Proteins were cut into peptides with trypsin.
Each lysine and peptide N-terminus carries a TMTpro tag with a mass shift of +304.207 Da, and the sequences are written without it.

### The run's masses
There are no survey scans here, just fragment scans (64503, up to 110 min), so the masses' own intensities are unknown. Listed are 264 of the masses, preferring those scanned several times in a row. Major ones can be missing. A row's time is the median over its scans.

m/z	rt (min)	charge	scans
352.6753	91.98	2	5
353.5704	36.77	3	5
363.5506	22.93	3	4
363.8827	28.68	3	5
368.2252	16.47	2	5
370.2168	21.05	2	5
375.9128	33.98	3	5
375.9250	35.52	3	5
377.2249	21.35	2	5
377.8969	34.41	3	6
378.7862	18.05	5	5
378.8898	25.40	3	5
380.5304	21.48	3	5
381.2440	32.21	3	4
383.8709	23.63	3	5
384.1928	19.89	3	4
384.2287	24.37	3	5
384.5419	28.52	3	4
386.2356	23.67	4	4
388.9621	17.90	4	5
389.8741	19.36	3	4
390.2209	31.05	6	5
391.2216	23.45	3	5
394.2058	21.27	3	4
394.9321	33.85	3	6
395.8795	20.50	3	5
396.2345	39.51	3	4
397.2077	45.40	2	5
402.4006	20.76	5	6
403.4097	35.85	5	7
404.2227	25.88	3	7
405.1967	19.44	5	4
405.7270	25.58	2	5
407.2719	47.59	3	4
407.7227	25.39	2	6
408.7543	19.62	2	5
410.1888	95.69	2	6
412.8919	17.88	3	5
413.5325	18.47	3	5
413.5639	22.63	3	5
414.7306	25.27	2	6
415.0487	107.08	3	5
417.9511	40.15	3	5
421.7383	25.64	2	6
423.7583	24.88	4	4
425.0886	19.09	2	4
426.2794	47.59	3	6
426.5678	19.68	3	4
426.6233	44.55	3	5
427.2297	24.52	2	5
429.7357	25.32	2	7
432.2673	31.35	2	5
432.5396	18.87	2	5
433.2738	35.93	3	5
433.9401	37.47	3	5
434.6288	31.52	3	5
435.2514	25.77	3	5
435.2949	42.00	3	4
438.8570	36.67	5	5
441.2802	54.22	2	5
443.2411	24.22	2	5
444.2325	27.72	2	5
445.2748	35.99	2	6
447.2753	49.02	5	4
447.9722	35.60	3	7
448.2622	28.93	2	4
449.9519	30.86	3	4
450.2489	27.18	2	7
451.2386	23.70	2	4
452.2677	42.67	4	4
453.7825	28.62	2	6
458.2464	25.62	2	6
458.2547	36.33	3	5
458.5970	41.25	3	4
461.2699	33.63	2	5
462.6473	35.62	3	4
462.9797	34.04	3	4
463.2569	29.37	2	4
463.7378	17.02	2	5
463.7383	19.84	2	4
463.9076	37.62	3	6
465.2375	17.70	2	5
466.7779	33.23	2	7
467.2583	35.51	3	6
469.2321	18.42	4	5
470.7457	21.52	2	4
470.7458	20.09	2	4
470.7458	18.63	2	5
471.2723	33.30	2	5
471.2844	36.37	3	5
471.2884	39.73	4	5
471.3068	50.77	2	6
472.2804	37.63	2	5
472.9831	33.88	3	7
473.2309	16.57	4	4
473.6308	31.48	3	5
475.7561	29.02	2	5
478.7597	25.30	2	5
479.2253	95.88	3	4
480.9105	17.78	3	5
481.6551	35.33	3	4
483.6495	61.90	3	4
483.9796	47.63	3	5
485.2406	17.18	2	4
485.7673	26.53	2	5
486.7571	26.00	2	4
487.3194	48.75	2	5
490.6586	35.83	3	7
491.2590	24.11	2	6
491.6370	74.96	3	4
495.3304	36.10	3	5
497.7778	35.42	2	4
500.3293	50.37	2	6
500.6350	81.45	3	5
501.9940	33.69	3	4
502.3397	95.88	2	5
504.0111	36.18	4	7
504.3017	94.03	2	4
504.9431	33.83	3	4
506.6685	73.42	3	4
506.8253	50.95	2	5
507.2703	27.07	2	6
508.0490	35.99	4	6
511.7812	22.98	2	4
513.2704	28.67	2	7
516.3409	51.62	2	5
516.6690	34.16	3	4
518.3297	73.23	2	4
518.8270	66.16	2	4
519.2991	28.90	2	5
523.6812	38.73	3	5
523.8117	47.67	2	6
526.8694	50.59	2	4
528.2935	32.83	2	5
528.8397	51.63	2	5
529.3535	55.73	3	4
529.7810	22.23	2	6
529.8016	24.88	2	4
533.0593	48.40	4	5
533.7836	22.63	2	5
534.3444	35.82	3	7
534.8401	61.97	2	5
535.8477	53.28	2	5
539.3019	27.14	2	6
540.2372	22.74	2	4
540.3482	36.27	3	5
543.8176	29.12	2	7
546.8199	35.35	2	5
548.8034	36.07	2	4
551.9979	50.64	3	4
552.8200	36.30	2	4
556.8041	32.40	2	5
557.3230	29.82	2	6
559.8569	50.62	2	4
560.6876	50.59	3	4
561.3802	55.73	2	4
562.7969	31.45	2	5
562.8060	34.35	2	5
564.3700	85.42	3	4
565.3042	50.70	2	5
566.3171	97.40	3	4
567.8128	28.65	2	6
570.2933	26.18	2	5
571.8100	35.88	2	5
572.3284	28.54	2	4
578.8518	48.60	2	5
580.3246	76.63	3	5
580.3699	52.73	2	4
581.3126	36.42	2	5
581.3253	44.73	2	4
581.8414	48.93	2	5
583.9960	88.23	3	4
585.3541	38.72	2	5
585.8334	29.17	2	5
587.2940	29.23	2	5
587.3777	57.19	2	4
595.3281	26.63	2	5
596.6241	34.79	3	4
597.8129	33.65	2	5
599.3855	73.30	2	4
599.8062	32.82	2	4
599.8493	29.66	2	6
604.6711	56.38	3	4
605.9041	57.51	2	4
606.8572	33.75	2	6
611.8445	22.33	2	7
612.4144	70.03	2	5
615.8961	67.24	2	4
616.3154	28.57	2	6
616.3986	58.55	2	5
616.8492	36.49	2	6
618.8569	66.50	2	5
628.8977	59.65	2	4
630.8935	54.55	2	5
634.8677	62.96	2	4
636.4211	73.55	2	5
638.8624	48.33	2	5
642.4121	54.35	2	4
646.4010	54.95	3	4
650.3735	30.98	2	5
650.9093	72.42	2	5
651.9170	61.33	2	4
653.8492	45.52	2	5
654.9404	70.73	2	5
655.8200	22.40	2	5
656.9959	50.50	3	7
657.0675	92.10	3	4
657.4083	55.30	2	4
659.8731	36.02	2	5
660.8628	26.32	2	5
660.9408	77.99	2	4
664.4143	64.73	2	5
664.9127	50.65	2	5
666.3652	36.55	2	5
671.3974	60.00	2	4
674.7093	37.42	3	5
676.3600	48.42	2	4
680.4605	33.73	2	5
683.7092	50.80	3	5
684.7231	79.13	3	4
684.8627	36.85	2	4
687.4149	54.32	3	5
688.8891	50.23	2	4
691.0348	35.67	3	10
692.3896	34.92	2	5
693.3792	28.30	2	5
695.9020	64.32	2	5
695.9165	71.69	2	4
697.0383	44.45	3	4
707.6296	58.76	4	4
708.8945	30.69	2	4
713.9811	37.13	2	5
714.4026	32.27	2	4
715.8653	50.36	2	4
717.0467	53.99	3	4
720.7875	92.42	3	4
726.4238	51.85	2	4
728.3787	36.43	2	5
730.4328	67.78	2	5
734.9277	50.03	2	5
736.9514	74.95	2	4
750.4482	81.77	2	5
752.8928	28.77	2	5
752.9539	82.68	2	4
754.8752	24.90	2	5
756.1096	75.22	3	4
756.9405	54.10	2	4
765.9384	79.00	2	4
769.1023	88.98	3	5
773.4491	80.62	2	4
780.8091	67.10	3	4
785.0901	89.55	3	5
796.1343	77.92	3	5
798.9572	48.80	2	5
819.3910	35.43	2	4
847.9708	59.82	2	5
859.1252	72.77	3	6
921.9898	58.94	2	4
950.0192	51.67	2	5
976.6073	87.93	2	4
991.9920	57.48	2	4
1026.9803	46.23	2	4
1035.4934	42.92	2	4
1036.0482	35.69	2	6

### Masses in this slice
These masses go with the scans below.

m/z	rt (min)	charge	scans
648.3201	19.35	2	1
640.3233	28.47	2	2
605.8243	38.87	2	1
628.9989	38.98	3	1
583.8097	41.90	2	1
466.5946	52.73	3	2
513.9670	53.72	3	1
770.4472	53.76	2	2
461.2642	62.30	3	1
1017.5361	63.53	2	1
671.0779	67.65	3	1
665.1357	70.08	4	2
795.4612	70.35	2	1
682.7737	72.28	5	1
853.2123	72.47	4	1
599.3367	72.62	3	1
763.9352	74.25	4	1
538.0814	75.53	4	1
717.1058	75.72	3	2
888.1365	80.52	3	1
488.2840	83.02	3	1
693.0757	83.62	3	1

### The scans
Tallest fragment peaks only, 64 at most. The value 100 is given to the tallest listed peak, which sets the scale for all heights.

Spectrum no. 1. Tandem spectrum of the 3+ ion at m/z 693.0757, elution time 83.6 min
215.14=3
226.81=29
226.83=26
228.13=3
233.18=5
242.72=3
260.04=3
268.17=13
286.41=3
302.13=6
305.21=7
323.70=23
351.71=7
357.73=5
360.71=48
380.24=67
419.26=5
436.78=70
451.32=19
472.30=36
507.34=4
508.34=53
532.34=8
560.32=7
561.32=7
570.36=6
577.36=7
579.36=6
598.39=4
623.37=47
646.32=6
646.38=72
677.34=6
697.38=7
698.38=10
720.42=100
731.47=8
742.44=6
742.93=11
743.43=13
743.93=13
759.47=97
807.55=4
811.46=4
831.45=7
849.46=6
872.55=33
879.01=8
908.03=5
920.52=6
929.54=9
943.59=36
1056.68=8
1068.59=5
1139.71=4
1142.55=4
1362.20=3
Top hit: NLNILALTAEPN(+0.98)GK
Confidence in the match: confident
Alternatives: none in contention
Labelled peaks:
internal LT: 215.14
internal LN: 228.13
internal TAE: 302.13
tag ion: 305.21
y4²⁺: 360.71
b1: 419.26
y1: 451.32
y2: 508.34
b2: 532.34
y3: 623.37
b3: 646.38
y4: 720.42
a4: 731.47
b4-NH3: 742.44
b4: 759.47
y5-H2O: 831.45
y5: 849.46
b5: 872.55
b6: 943.59
b7: 1056.68
b8-H2O: 1139.71

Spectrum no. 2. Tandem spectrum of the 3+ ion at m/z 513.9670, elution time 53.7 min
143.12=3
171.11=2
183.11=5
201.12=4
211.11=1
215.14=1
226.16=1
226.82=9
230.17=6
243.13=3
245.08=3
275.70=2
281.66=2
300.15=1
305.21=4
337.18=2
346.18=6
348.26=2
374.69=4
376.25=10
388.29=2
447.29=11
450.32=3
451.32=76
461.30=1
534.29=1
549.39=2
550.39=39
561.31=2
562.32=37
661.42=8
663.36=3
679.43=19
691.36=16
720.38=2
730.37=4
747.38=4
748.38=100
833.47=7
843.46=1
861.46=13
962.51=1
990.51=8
Top hit: AADEGLEVK
Confidence in the match: confident
Alternatives: none in contention
Labelled peaks:
internal GL-CO: 143.12
internal GL: 171.11
internal LE-CO: 215.14
y1²⁺: 226.16
internal LE: 243.13
internal DE: 245.08
y2²⁺: 275.70
internal EGL: 300.15
tag ion: 305.21
a1: 348.26
b1: 376.25
b2: 447.29
y1: 451.32
y2: 550.39
b3: 562.32
y3-H2O: 661.42
a4: 663.36
y3: 679.43
b4: 691.36
a5: 720.38
b5-H2O: 730.37
b5: 748.38
a6: 833.47
b6-H2O: 843.46
b6: 861.46
a7: 962.51
b7: 990.51

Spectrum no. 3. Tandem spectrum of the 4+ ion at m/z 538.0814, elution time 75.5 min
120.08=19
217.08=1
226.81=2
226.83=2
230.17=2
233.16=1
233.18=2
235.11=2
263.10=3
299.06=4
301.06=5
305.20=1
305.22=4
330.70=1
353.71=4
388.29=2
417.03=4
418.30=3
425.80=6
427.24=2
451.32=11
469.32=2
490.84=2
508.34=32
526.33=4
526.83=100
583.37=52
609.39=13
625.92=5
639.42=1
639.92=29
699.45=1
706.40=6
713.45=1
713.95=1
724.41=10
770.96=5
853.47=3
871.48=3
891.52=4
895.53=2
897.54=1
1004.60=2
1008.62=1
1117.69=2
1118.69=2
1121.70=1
Top hit: LKSDILFDTGK
Confidence in the match: confident
Alternatives: none in contention
Labelled peaks:
immonium F: 120.08
internal DT: 217.08
internal FD-CO: 235.11
internal FD: 263.10
y3²⁺: 305.20
tag ion: 305.22
y4-H2O²⁺: 353.71
b1: 418.30
b2²⁺: 425.80
y5-H2O²⁺: 427.24
y1: 451.32
b3²⁺: 469.32
y2: 508.34
b4²⁺: 526.83
b5²⁺: 583.37
y3: 609.39
b6²⁺: 639.92
y4-H2O: 706.40
b7²⁺: 713.45
b7²⁺ isotope: 713.95
y4: 724.41
b8²⁺: 770.96
y5-H2O: 853.47
y5: 871.48

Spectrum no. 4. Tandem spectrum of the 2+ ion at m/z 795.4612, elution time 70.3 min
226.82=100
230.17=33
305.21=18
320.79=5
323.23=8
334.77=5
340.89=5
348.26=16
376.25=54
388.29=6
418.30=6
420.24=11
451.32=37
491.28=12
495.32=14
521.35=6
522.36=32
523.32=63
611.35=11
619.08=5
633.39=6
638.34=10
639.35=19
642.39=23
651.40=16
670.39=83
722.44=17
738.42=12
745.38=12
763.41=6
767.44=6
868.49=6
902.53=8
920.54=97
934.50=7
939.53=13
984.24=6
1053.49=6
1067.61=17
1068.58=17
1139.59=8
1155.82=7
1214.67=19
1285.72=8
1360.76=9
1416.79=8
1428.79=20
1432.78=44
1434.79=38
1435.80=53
Top hit: AFFPTAEAK
Confidence in the match: confident
Alternatives: none in contention
Labelled peaks:
tag ion: 305.21
a1: 348.26
b1: 376.25
y1: 451.32
a2: 495.32
y2: 522.36
b2: 523.32
y3-H2O: 633.39
a3: 642.39
y3: 651.40
b3: 670.39
y4: 722.44
b4: 767.44
b5: 868.49
y6-H2O: 902.53
y6: 920.54
b6: 939.53
y7: 1067.61
b8: 1139.59
y8: 1214.67

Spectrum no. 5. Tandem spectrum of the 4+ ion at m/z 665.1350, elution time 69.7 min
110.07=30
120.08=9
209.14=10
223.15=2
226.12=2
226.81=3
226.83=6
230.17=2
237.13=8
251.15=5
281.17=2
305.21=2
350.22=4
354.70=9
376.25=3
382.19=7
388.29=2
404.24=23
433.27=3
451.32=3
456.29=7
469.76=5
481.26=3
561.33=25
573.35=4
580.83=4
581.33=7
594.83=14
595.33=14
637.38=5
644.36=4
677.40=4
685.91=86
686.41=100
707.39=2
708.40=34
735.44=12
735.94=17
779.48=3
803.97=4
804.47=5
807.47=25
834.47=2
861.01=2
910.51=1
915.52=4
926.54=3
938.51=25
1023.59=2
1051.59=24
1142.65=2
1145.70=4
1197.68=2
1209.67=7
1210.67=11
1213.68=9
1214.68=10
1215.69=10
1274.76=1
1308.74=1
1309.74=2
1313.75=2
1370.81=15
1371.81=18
Top hit: AGQFVMLHVPQGEAKPALR
Confidence in the match: confident
Alternatives: none in contention
Labelled peaks:
immonium H: 110.07
immonium F: 120.08
internal HV-CO: 209.14
internal LH-CO: 223.15
internal PQ: 226.12
internal HV: 237.13
internal LH: 251.15
tag ion: 305.21
internal LHV: 350.22
b1: 376.25
internal MLH: 382.19
b2: 433.27
y4: 456.29
internal VMLH: 481.26
b3: 561.33
y8²⁺: 573.35
b8²⁺: 594.83
b8²⁺ isotope: 595.33
y9²⁺: 637.38
b9²⁺: 644.36
y10²⁺: 685.91
y10²⁺ isotope: 686.41
b4: 708.40
y11²⁺: 735.44
y11²⁺ isotope: 735.94
a5: 779.48
y12²⁺: 803.97
y12²⁺ isotope: 804.47
b5: 807.47
a6: 910.51
internal PQGEAK: 915.52
b6: 938.51
a7: 1023.59
b7: 1051.59
y8: 1145.70
y10: 1370.81
y10 isotope: 1371.81

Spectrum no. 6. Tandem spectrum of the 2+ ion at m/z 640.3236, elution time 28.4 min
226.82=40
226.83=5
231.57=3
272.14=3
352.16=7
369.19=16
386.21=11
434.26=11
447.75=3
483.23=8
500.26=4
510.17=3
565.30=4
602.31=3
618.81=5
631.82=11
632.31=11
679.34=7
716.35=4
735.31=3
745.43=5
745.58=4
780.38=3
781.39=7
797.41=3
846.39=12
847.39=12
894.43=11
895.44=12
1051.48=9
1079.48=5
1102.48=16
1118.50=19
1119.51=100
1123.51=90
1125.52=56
Top hit: EMNTNPNR
Confidence in the match: confident
Alternatives: none in contention
Labelled peaks:
y2-NH3: 272.14
y3-NH3: 369.19
y3: 386.21
b1: 434.26
y4-NH3: 483.23
y4: 500.26
b2: 565.30
parent-NH3²⁺: 631.82
b3: 679.34
b4: 780.38
y7: 846.39
y7 isotope: 847.39
b5: 894.43
b5 isotope: 895.44

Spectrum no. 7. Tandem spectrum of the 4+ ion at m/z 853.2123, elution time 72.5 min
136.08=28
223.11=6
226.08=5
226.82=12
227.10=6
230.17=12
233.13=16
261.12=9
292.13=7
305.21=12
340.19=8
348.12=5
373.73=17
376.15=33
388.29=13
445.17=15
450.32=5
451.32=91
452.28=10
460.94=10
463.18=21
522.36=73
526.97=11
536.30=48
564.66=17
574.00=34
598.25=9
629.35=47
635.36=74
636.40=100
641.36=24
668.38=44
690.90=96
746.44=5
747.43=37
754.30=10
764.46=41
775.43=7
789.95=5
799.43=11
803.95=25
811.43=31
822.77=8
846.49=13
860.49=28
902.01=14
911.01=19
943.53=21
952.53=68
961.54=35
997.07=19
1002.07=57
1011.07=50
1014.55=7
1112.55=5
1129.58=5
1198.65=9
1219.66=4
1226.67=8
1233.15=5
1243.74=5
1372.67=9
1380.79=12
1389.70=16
Top hit: FIMDKHPEITTVPYDSYQNAK
Confidence in the match: confident
Alternatives: none in contention
Labelled peaks:
immonium Y: 136.08
internal PE: 227.10
internal PY-CO: 233.13
internal PY: 261.12
internal YQ: 292.13
tag ion: 305.21
internal PEI: 340.19
internal PYD: 376.15
y1: 451.32
b1: 452.28
b6³⁺: 460.94
internal PYDS: 463.18
y2: 522.36
b8³⁺: 536.30
b9³⁺: 574.00
y3: 636.40
b11³⁺: 641.36
b6²⁺: 690.90
y4-H2O: 746.44
y4-NH3: 747.43
internal PYDSYQ: 754.30
y4: 764.46
b15³⁺: 799.43
b8²⁺: 803.95
b4: 811.43
b9²⁺: 860.49
b10-H2O²⁺: 902.01
b10²⁺: 911.01
b11-H2O²⁺: 952.53
b11²⁺: 961.54
b12-H2O²⁺: 1002.07
b12²⁺: 1011.07
y6: 1014.55
y7-NH3: 1112.55
y7: 1129.58
b15²⁺: 1198.65
b16-H2O²⁺: 1233.15
b5: 1243.74
y9-NH3: 1372.67
b6: 1380.79
y9: 1389.70

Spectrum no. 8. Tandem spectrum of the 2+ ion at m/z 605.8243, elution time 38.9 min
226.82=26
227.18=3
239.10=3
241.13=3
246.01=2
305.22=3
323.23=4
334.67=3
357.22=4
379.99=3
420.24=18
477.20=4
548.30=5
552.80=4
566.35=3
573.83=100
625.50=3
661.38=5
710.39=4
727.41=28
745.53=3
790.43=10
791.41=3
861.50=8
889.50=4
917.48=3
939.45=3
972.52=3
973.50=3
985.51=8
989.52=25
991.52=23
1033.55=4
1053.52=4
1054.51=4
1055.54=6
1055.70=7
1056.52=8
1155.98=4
Top hit: N(+0.98)QLEVM(+15.99)R
Confidence in the match: likely
Alternatives: none in contention
Labelled peaks:
tag ion: 305.22
y3-CH4SO: 357.22
b1: 420.24
b2: 548.30
parent-CH4SO²⁺: 573.83
b3: 661.38
y6-CH4SO: 727.41
b4: 790.43
y6: 791.41
a5: 861.50
b5: 889.50

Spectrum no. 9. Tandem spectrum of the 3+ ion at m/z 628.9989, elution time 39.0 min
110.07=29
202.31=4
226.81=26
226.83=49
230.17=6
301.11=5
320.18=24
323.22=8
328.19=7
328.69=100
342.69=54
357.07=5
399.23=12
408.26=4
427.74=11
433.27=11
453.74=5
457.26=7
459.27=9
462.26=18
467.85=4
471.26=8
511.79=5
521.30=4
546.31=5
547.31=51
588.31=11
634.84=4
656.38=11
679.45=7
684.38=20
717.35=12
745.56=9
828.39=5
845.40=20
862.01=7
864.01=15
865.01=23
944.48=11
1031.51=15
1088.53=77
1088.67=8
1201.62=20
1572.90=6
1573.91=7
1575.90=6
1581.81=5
Top hit: QNHLGSVQEEGNLR
Confidence in the match: confident
Alternatives: none in contention
Labelled peaks:
immonium H: 110.07
internal EGN: 301.11
b3²⁺: 342.69
b4²⁺: 399.23
b5²⁺: 427.74
b1: 433.27
y4: 459.27
b6-H2O²⁺: 462.26
b6²⁺: 471.26
b7-H2O²⁺: 511.79
b2: 547.31
y5: 588.31
a3: 656.38
b3: 684.38
y6: 717.35
y7-NH3: 828.39
y7: 845.40
y8: 944.48
y9: 1031.51
y10: 1088.53
y11: 1201.62

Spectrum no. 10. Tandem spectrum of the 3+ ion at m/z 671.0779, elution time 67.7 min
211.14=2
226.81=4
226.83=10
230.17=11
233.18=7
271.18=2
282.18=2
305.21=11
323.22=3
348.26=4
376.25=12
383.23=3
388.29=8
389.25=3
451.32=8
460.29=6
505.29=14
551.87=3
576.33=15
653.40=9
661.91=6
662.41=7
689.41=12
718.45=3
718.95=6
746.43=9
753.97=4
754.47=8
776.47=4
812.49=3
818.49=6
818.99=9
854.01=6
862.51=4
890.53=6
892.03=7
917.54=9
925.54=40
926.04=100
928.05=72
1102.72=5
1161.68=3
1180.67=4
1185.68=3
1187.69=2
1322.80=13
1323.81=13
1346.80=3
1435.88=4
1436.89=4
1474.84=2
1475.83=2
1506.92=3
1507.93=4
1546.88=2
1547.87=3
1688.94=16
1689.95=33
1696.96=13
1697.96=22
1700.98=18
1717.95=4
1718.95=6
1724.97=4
Top hit: AEALGYKPLATIR
Confidence in the match: confident
Alternatives: none in contention
Labelled peaks:
y2-NH3: 271.18
internal PLA: 282.18
tag ion: 305.21
a1: 348.26
b1: 376.25
internal PLAT: 383.23
y3: 389.25
y4: 460.29
b2: 505.29
y7²⁺: 551.87
b3: 576.33
y6-NH3: 653.40
y9²⁺: 661.91
y9²⁺ isotope: 662.41
b4: 689.41
y10²⁺: 718.45
b5: 746.43
y11²⁺: 753.97
y11²⁺ isotope: 754.47
b9²⁺: 776.47
y12²⁺: 818.49
y12²⁺ isotope: 818.99
b11-NH3²⁺: 854.01
b11²⁺: 862.51
y7: 1102.72
y9: 1322.80
y9 isotope: 1323.81
y10: 1435.88
y10 isotope: 1436.89
y11: 1506.92
y11 isotope: 1507.93

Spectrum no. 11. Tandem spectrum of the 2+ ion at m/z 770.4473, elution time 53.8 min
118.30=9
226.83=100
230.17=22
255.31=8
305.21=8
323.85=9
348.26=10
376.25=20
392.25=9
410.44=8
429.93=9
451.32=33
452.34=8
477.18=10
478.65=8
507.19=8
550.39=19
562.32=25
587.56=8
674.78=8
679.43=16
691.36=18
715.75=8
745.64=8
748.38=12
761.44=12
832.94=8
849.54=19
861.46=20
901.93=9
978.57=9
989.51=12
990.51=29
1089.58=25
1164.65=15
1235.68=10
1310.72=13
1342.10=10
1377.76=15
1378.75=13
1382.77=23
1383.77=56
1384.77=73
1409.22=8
The same neutral mass as scan 2, at another charge and at about the same time. Shared peaks include that scan's b3, b4, b5, b6, b7, y1, y2 and y3.
Top hit: AADEGLEVK
Confidence in the match: confident
Alternatives: none in contention
Labelled peaks:
tag ion: 305.21
a1: 348.26
b1: 376.25
y1: 451.32
y2: 550.39
b3: 562.32
y3: 679.43
b4: 691.36
b5: 748.38
parent-H2O²⁺: 761.44
y5: 849.54
b6: 861.46
y6: 978.57
b7: 990.51
b8: 1089.58
y8: 1164.65

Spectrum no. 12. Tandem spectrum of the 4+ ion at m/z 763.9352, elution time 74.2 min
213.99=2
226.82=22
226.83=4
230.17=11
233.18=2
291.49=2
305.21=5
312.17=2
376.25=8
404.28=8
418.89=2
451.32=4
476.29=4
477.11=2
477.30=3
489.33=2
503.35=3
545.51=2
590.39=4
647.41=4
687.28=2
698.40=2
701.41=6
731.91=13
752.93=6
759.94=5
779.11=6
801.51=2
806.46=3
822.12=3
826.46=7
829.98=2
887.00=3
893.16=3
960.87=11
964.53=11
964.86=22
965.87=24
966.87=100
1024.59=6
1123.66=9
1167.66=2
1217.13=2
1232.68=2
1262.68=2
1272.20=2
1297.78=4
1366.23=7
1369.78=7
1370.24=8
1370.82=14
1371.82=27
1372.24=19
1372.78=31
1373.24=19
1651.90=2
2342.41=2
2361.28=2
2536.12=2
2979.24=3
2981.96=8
Top hit: ATIESYKGSINSLETWGKR
Confidence in the match: probable
Alternatives: none in contention
Labelled peaks:
tag ion: 305.21
b1: 376.25
y5²⁺: 476.29
b2: 477.30
b3: 590.39
y3-NH3: 647.41
b7²⁺: 701.41
b5: 806.46
y12²⁺: 826.46
b10²⁺: 829.98
b11²⁺: 887.00
y18³⁺: 893.16
y15²⁺: 1167.66
y12: 1651.90

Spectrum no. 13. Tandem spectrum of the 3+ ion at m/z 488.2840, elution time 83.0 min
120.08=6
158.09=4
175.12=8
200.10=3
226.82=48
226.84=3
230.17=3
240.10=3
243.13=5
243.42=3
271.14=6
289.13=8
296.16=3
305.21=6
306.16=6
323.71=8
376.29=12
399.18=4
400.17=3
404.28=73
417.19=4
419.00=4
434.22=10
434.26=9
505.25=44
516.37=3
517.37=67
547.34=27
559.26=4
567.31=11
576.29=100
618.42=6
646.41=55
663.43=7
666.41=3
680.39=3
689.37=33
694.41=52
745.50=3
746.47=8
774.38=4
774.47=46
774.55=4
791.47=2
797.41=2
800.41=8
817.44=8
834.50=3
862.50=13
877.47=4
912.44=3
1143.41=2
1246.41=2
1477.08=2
Top hit: VLEQIAAQMR
Confidence in the match: confident
Alternatives: none in contention
Labelled peaks:
y1-NH3: 158.09
y1: 175.12
internal AQ: 200.10
internal LE: 243.13
internal AAQ: 271.14
y2-NH3: 289.13
tag ion: 305.21
y2: 306.16
a1: 376.29
b1: 404.28
y3-NH3: 417.19
y3: 434.22
y4: 505.25
b2: 517.37
y5-NH3: 559.26
y5: 576.29
a3: 618.42
b3: 646.41
y6: 689.37
a4: 746.47
b4: 774.47
y7-NH3: 800.41
y7: 817.44

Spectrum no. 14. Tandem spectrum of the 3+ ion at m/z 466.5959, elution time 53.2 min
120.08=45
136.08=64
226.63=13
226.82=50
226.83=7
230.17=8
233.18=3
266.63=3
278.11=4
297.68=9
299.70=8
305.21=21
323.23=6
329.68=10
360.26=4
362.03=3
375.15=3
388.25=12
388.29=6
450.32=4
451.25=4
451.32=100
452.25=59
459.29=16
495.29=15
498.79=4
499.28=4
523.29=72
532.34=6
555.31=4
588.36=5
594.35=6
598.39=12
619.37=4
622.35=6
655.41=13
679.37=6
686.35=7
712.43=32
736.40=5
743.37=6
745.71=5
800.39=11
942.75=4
Top hit: M(+15.99)AYGGFK
Confidence in the match: confident
Alternatives: none in contention
Labelled peaks:
immonium F: 120.08
immonium Y: 136.08
internal YGG: 278.11
y2²⁺: 299.70
tag ion: 305.21
y1: 451.32
b1: 452.25
b2-CH4SO: 459.29
a2: 495.29
b2: 523.29
y2: 598.39
b3-CH4SO: 622.35
y3: 655.41
b4-CH4SO: 679.37
b3: 686.35
y4: 712.43
b5-CH4SO: 736.40
b4: 743.37
b5: 800.39

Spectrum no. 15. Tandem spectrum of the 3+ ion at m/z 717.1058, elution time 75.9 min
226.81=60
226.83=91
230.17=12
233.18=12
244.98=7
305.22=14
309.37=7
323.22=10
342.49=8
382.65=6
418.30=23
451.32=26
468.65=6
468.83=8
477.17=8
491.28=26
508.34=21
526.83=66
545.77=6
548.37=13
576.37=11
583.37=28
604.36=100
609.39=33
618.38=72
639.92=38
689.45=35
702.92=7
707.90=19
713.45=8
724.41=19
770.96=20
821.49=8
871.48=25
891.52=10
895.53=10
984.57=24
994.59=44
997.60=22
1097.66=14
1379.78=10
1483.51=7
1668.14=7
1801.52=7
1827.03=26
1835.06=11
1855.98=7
The same neutral mass as scan 3, in a different charge state and at about the same time. The peaks in common include that scan's b6²⁺, b7²⁺, b8²⁺, y1, y2, y3, y4 and y5.
Top hit: LKSDILFDTGK
Confidence in the match: confident
Alternatives: none in contention
Labelled peaks:
tag ion: 305.22
b1: 418.30
y1: 451.32
y2: 508.34
b4²⁺: 526.83
b5²⁺: 583.37
y3: 609.39
b6²⁺: 639.92
b7²⁺: 713.45
y4: 724.41
b8²⁺: 770.96
b9²⁺: 821.49
y5: 871.48
y6: 984.57
y7: 1097.66

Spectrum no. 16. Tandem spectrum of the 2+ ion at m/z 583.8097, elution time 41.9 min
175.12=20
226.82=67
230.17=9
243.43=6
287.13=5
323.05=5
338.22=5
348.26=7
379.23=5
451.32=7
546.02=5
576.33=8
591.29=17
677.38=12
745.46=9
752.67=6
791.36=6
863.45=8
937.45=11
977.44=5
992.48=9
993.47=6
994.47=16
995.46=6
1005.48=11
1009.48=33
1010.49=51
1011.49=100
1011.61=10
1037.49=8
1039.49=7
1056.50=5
Top hit: AAETWER
Confidence in the match: probable
Alternatives: none in contention
Labelled peaks:
y1: 175.12
y2-NH3: 287.13
a1: 348.26
b3: 576.33
y4: 591.29
b4: 677.38
y6: 791.36
b5: 863.45

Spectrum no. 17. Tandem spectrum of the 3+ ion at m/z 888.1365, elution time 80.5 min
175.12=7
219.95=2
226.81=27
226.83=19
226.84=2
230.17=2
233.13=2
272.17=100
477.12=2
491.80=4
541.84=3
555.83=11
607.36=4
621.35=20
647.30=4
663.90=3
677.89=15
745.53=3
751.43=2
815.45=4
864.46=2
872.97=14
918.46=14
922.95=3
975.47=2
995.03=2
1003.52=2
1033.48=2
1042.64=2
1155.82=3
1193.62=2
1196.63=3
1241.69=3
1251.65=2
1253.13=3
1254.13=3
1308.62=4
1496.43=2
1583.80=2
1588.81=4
Top hit: KNMQMIFQDPYASLDPR
Confidence in the match: confident
Alternatives: none in contention
Labelled peaks:
y1: 175.12
y2: 272.17
b3²⁺: 491.80
b4²⁺: 555.83
b5²⁺: 621.35
internal PYASLD: 647.30
b6²⁺: 677.89
b7²⁺: 751.43
b8²⁺: 815.45
b9-NH3²⁺: 864.46
b9²⁺: 872.97
y8: 918.46
b5: 1241.69
y11: 1308.62

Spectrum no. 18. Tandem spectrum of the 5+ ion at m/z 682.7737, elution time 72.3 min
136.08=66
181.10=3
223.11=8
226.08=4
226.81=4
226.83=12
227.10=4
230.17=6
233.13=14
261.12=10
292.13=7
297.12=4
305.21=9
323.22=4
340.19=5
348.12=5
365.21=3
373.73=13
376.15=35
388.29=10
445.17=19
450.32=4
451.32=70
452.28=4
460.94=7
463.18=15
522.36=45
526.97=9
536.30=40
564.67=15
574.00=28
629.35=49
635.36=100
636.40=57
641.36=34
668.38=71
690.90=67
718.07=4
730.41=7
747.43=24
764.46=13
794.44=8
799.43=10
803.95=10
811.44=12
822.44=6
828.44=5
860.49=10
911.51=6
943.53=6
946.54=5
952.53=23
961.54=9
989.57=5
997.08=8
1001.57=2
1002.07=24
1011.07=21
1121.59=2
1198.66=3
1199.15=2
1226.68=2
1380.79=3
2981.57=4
The same neutral mass as scan 7, in a different charge state and at about the same time. The peaks in common include that scan's b11²⁺, b11³⁺, b12²⁺, b15³⁺, y1, y2, y3 and y4.
Top hit: FIMDKHPEITTVPYDSYQNAK
Confidence in the match: confident
Alternatives: none in contention
Labelled peaks:
immonium Y: 136.08
internal PE: 227.10
internal PY-CO: 233.13
internal PY: 261.12
internal YQ: 292.13
tag ion: 305.21
internal PEI: 340.19
internal PYD: 376.15
y1: 451.32
b1: 452.28
b6³⁺: 460.94
internal PYDS: 463.18
y2: 522.36
b8³⁺: 536.30
b9³⁺: 574.00
y3: 636.40
b11³⁺: 641.36
b6²⁺: 690.90
y4-NH3: 747.43
y4: 764.46
b15³⁺: 799.43
b8²⁺: 803.95
b4: 811.44
b16³⁺: 828.44
b9²⁺: 860.49
b11-H2O²⁺: 952.53
b11²⁺: 961.54
b12-H2O²⁺: 1002.07
b12²⁺: 1011.07
b6: 1380.79

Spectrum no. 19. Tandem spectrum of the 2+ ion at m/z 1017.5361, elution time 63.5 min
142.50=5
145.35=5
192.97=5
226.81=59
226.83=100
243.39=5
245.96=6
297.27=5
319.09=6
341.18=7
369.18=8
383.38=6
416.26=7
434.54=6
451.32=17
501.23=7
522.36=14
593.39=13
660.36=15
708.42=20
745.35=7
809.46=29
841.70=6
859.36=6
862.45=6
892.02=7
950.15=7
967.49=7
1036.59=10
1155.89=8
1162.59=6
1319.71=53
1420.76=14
Top hit: no reliable match

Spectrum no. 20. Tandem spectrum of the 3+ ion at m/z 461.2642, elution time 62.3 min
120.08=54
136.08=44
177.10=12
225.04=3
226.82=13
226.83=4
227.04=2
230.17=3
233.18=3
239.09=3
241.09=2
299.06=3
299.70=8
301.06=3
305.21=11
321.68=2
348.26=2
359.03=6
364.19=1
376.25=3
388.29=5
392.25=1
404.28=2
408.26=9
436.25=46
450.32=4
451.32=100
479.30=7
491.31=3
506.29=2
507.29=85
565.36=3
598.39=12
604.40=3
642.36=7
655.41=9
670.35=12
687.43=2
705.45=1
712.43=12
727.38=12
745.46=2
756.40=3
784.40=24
Against scan 14, this peptide measures about 16.00 Da lighter. The peaks in common include that scan's y1, y2, y2²⁺, y3 and y4. Moved by the same mass: scan 14's b1 to 436.25, b2 to 507.29, b3 to 670.35, b4 to 727.38, b5 to 784.40.
Top hit: MAYGGFK
Confidence in the match: confident
Alternatives: none in contention
Labelled peaks:
immonium F: 120.08
immonium Y: 136.08
y2²⁺: 299.70
tag ion: 305.21
a1: 408.26
b1: 436.25
y1: 451.32
a2: 479.30
b2: 507.29
y2: 598.39
a3: 642.36
y3: 655.41
b3: 670.35
y4: 712.43
b4: 727.38
a5: 756.40
b5: 784.40

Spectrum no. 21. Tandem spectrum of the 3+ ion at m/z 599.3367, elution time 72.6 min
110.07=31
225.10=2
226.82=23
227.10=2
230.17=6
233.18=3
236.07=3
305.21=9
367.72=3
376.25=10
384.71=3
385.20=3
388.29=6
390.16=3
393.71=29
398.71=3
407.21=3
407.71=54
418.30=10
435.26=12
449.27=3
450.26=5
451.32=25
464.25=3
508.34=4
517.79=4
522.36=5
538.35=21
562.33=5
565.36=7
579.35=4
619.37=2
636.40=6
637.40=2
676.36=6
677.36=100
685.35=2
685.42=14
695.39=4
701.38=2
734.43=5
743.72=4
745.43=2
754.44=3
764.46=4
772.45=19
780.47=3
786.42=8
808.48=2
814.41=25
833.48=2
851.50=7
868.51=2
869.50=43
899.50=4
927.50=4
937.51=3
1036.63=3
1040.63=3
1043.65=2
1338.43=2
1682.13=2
Top hit: AWDHLPSFSK
Confidence in the match: confident
Alternatives: none in contention
Labelled peaks:
immonium H: 110.07
tag ion: 305.21
b1: 376.25
b4-H2O²⁺: 398.71
b4²⁺: 407.71
y5²⁺: 435.26
y1: 451.32
b5²⁺: 464.25
y2: 538.35
b2: 562.33
b3: 677.36
y3: 685.42
y4-H2O: 754.44
y4: 772.45
a4: 786.42
b4: 814.41
y5-H2O: 851.50
y5: 869.50
a5: 899.50
b5: 927.50

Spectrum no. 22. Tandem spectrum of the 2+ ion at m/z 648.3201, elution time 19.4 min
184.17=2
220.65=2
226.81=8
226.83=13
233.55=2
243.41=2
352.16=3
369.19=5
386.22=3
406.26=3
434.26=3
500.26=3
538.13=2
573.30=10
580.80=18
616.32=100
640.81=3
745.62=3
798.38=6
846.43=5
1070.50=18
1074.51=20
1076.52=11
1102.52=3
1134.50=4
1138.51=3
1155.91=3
Compared with scan 6, the neutral mass is about 15.99 Da heavier. Shared peaks include scan 6's b1, y3 and y4.
Top hit: EM(+15.99)NTNPNR
Confidence in the match: probable
Alternatives: none in contention
Labelled peaks:
y3-NH3: 369.19
y3: 386.22
a1: 406.26
b1: 434.26
y4: 500.26
parent-CH4SO²⁺: 616.32
y7-CH4SO: 798.38
b5-CH4SO: 846.43

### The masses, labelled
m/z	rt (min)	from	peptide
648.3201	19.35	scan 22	EM(+15.99)NTNPNR
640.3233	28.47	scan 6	EMNTNPNR
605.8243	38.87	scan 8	N(+0.98)QLEVM(+15.99)R (uncertain)
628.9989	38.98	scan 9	QNHLGSVQEEGNLR
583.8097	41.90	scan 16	AAETWER
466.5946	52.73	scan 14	M(+15.99)AYGGFK
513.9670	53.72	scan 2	AADEGLEVK
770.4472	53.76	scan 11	AADEGLEVK
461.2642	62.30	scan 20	MAYGGFK
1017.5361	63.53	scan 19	no label
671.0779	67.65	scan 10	AEALGYKPLATIR
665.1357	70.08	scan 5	AGQFVMLHVPQGEAKPALR
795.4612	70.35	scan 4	AFFPTAEAK
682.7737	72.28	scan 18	FIMDKHPEITTVPYDSYQNAK
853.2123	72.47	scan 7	FIMDKHPEITTVPYDSYQNAK
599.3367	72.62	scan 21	AWDHLPSFSK
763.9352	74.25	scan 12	ATIESYKGSINSLETWGKR
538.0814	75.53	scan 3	LKSDILFDTGK
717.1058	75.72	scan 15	LKSDILFDTGK
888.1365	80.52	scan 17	KNMQMIFQDPYASLDPR
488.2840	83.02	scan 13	VLEQIAAQMR
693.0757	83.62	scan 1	NLNILALTAEPN(+0.98)GK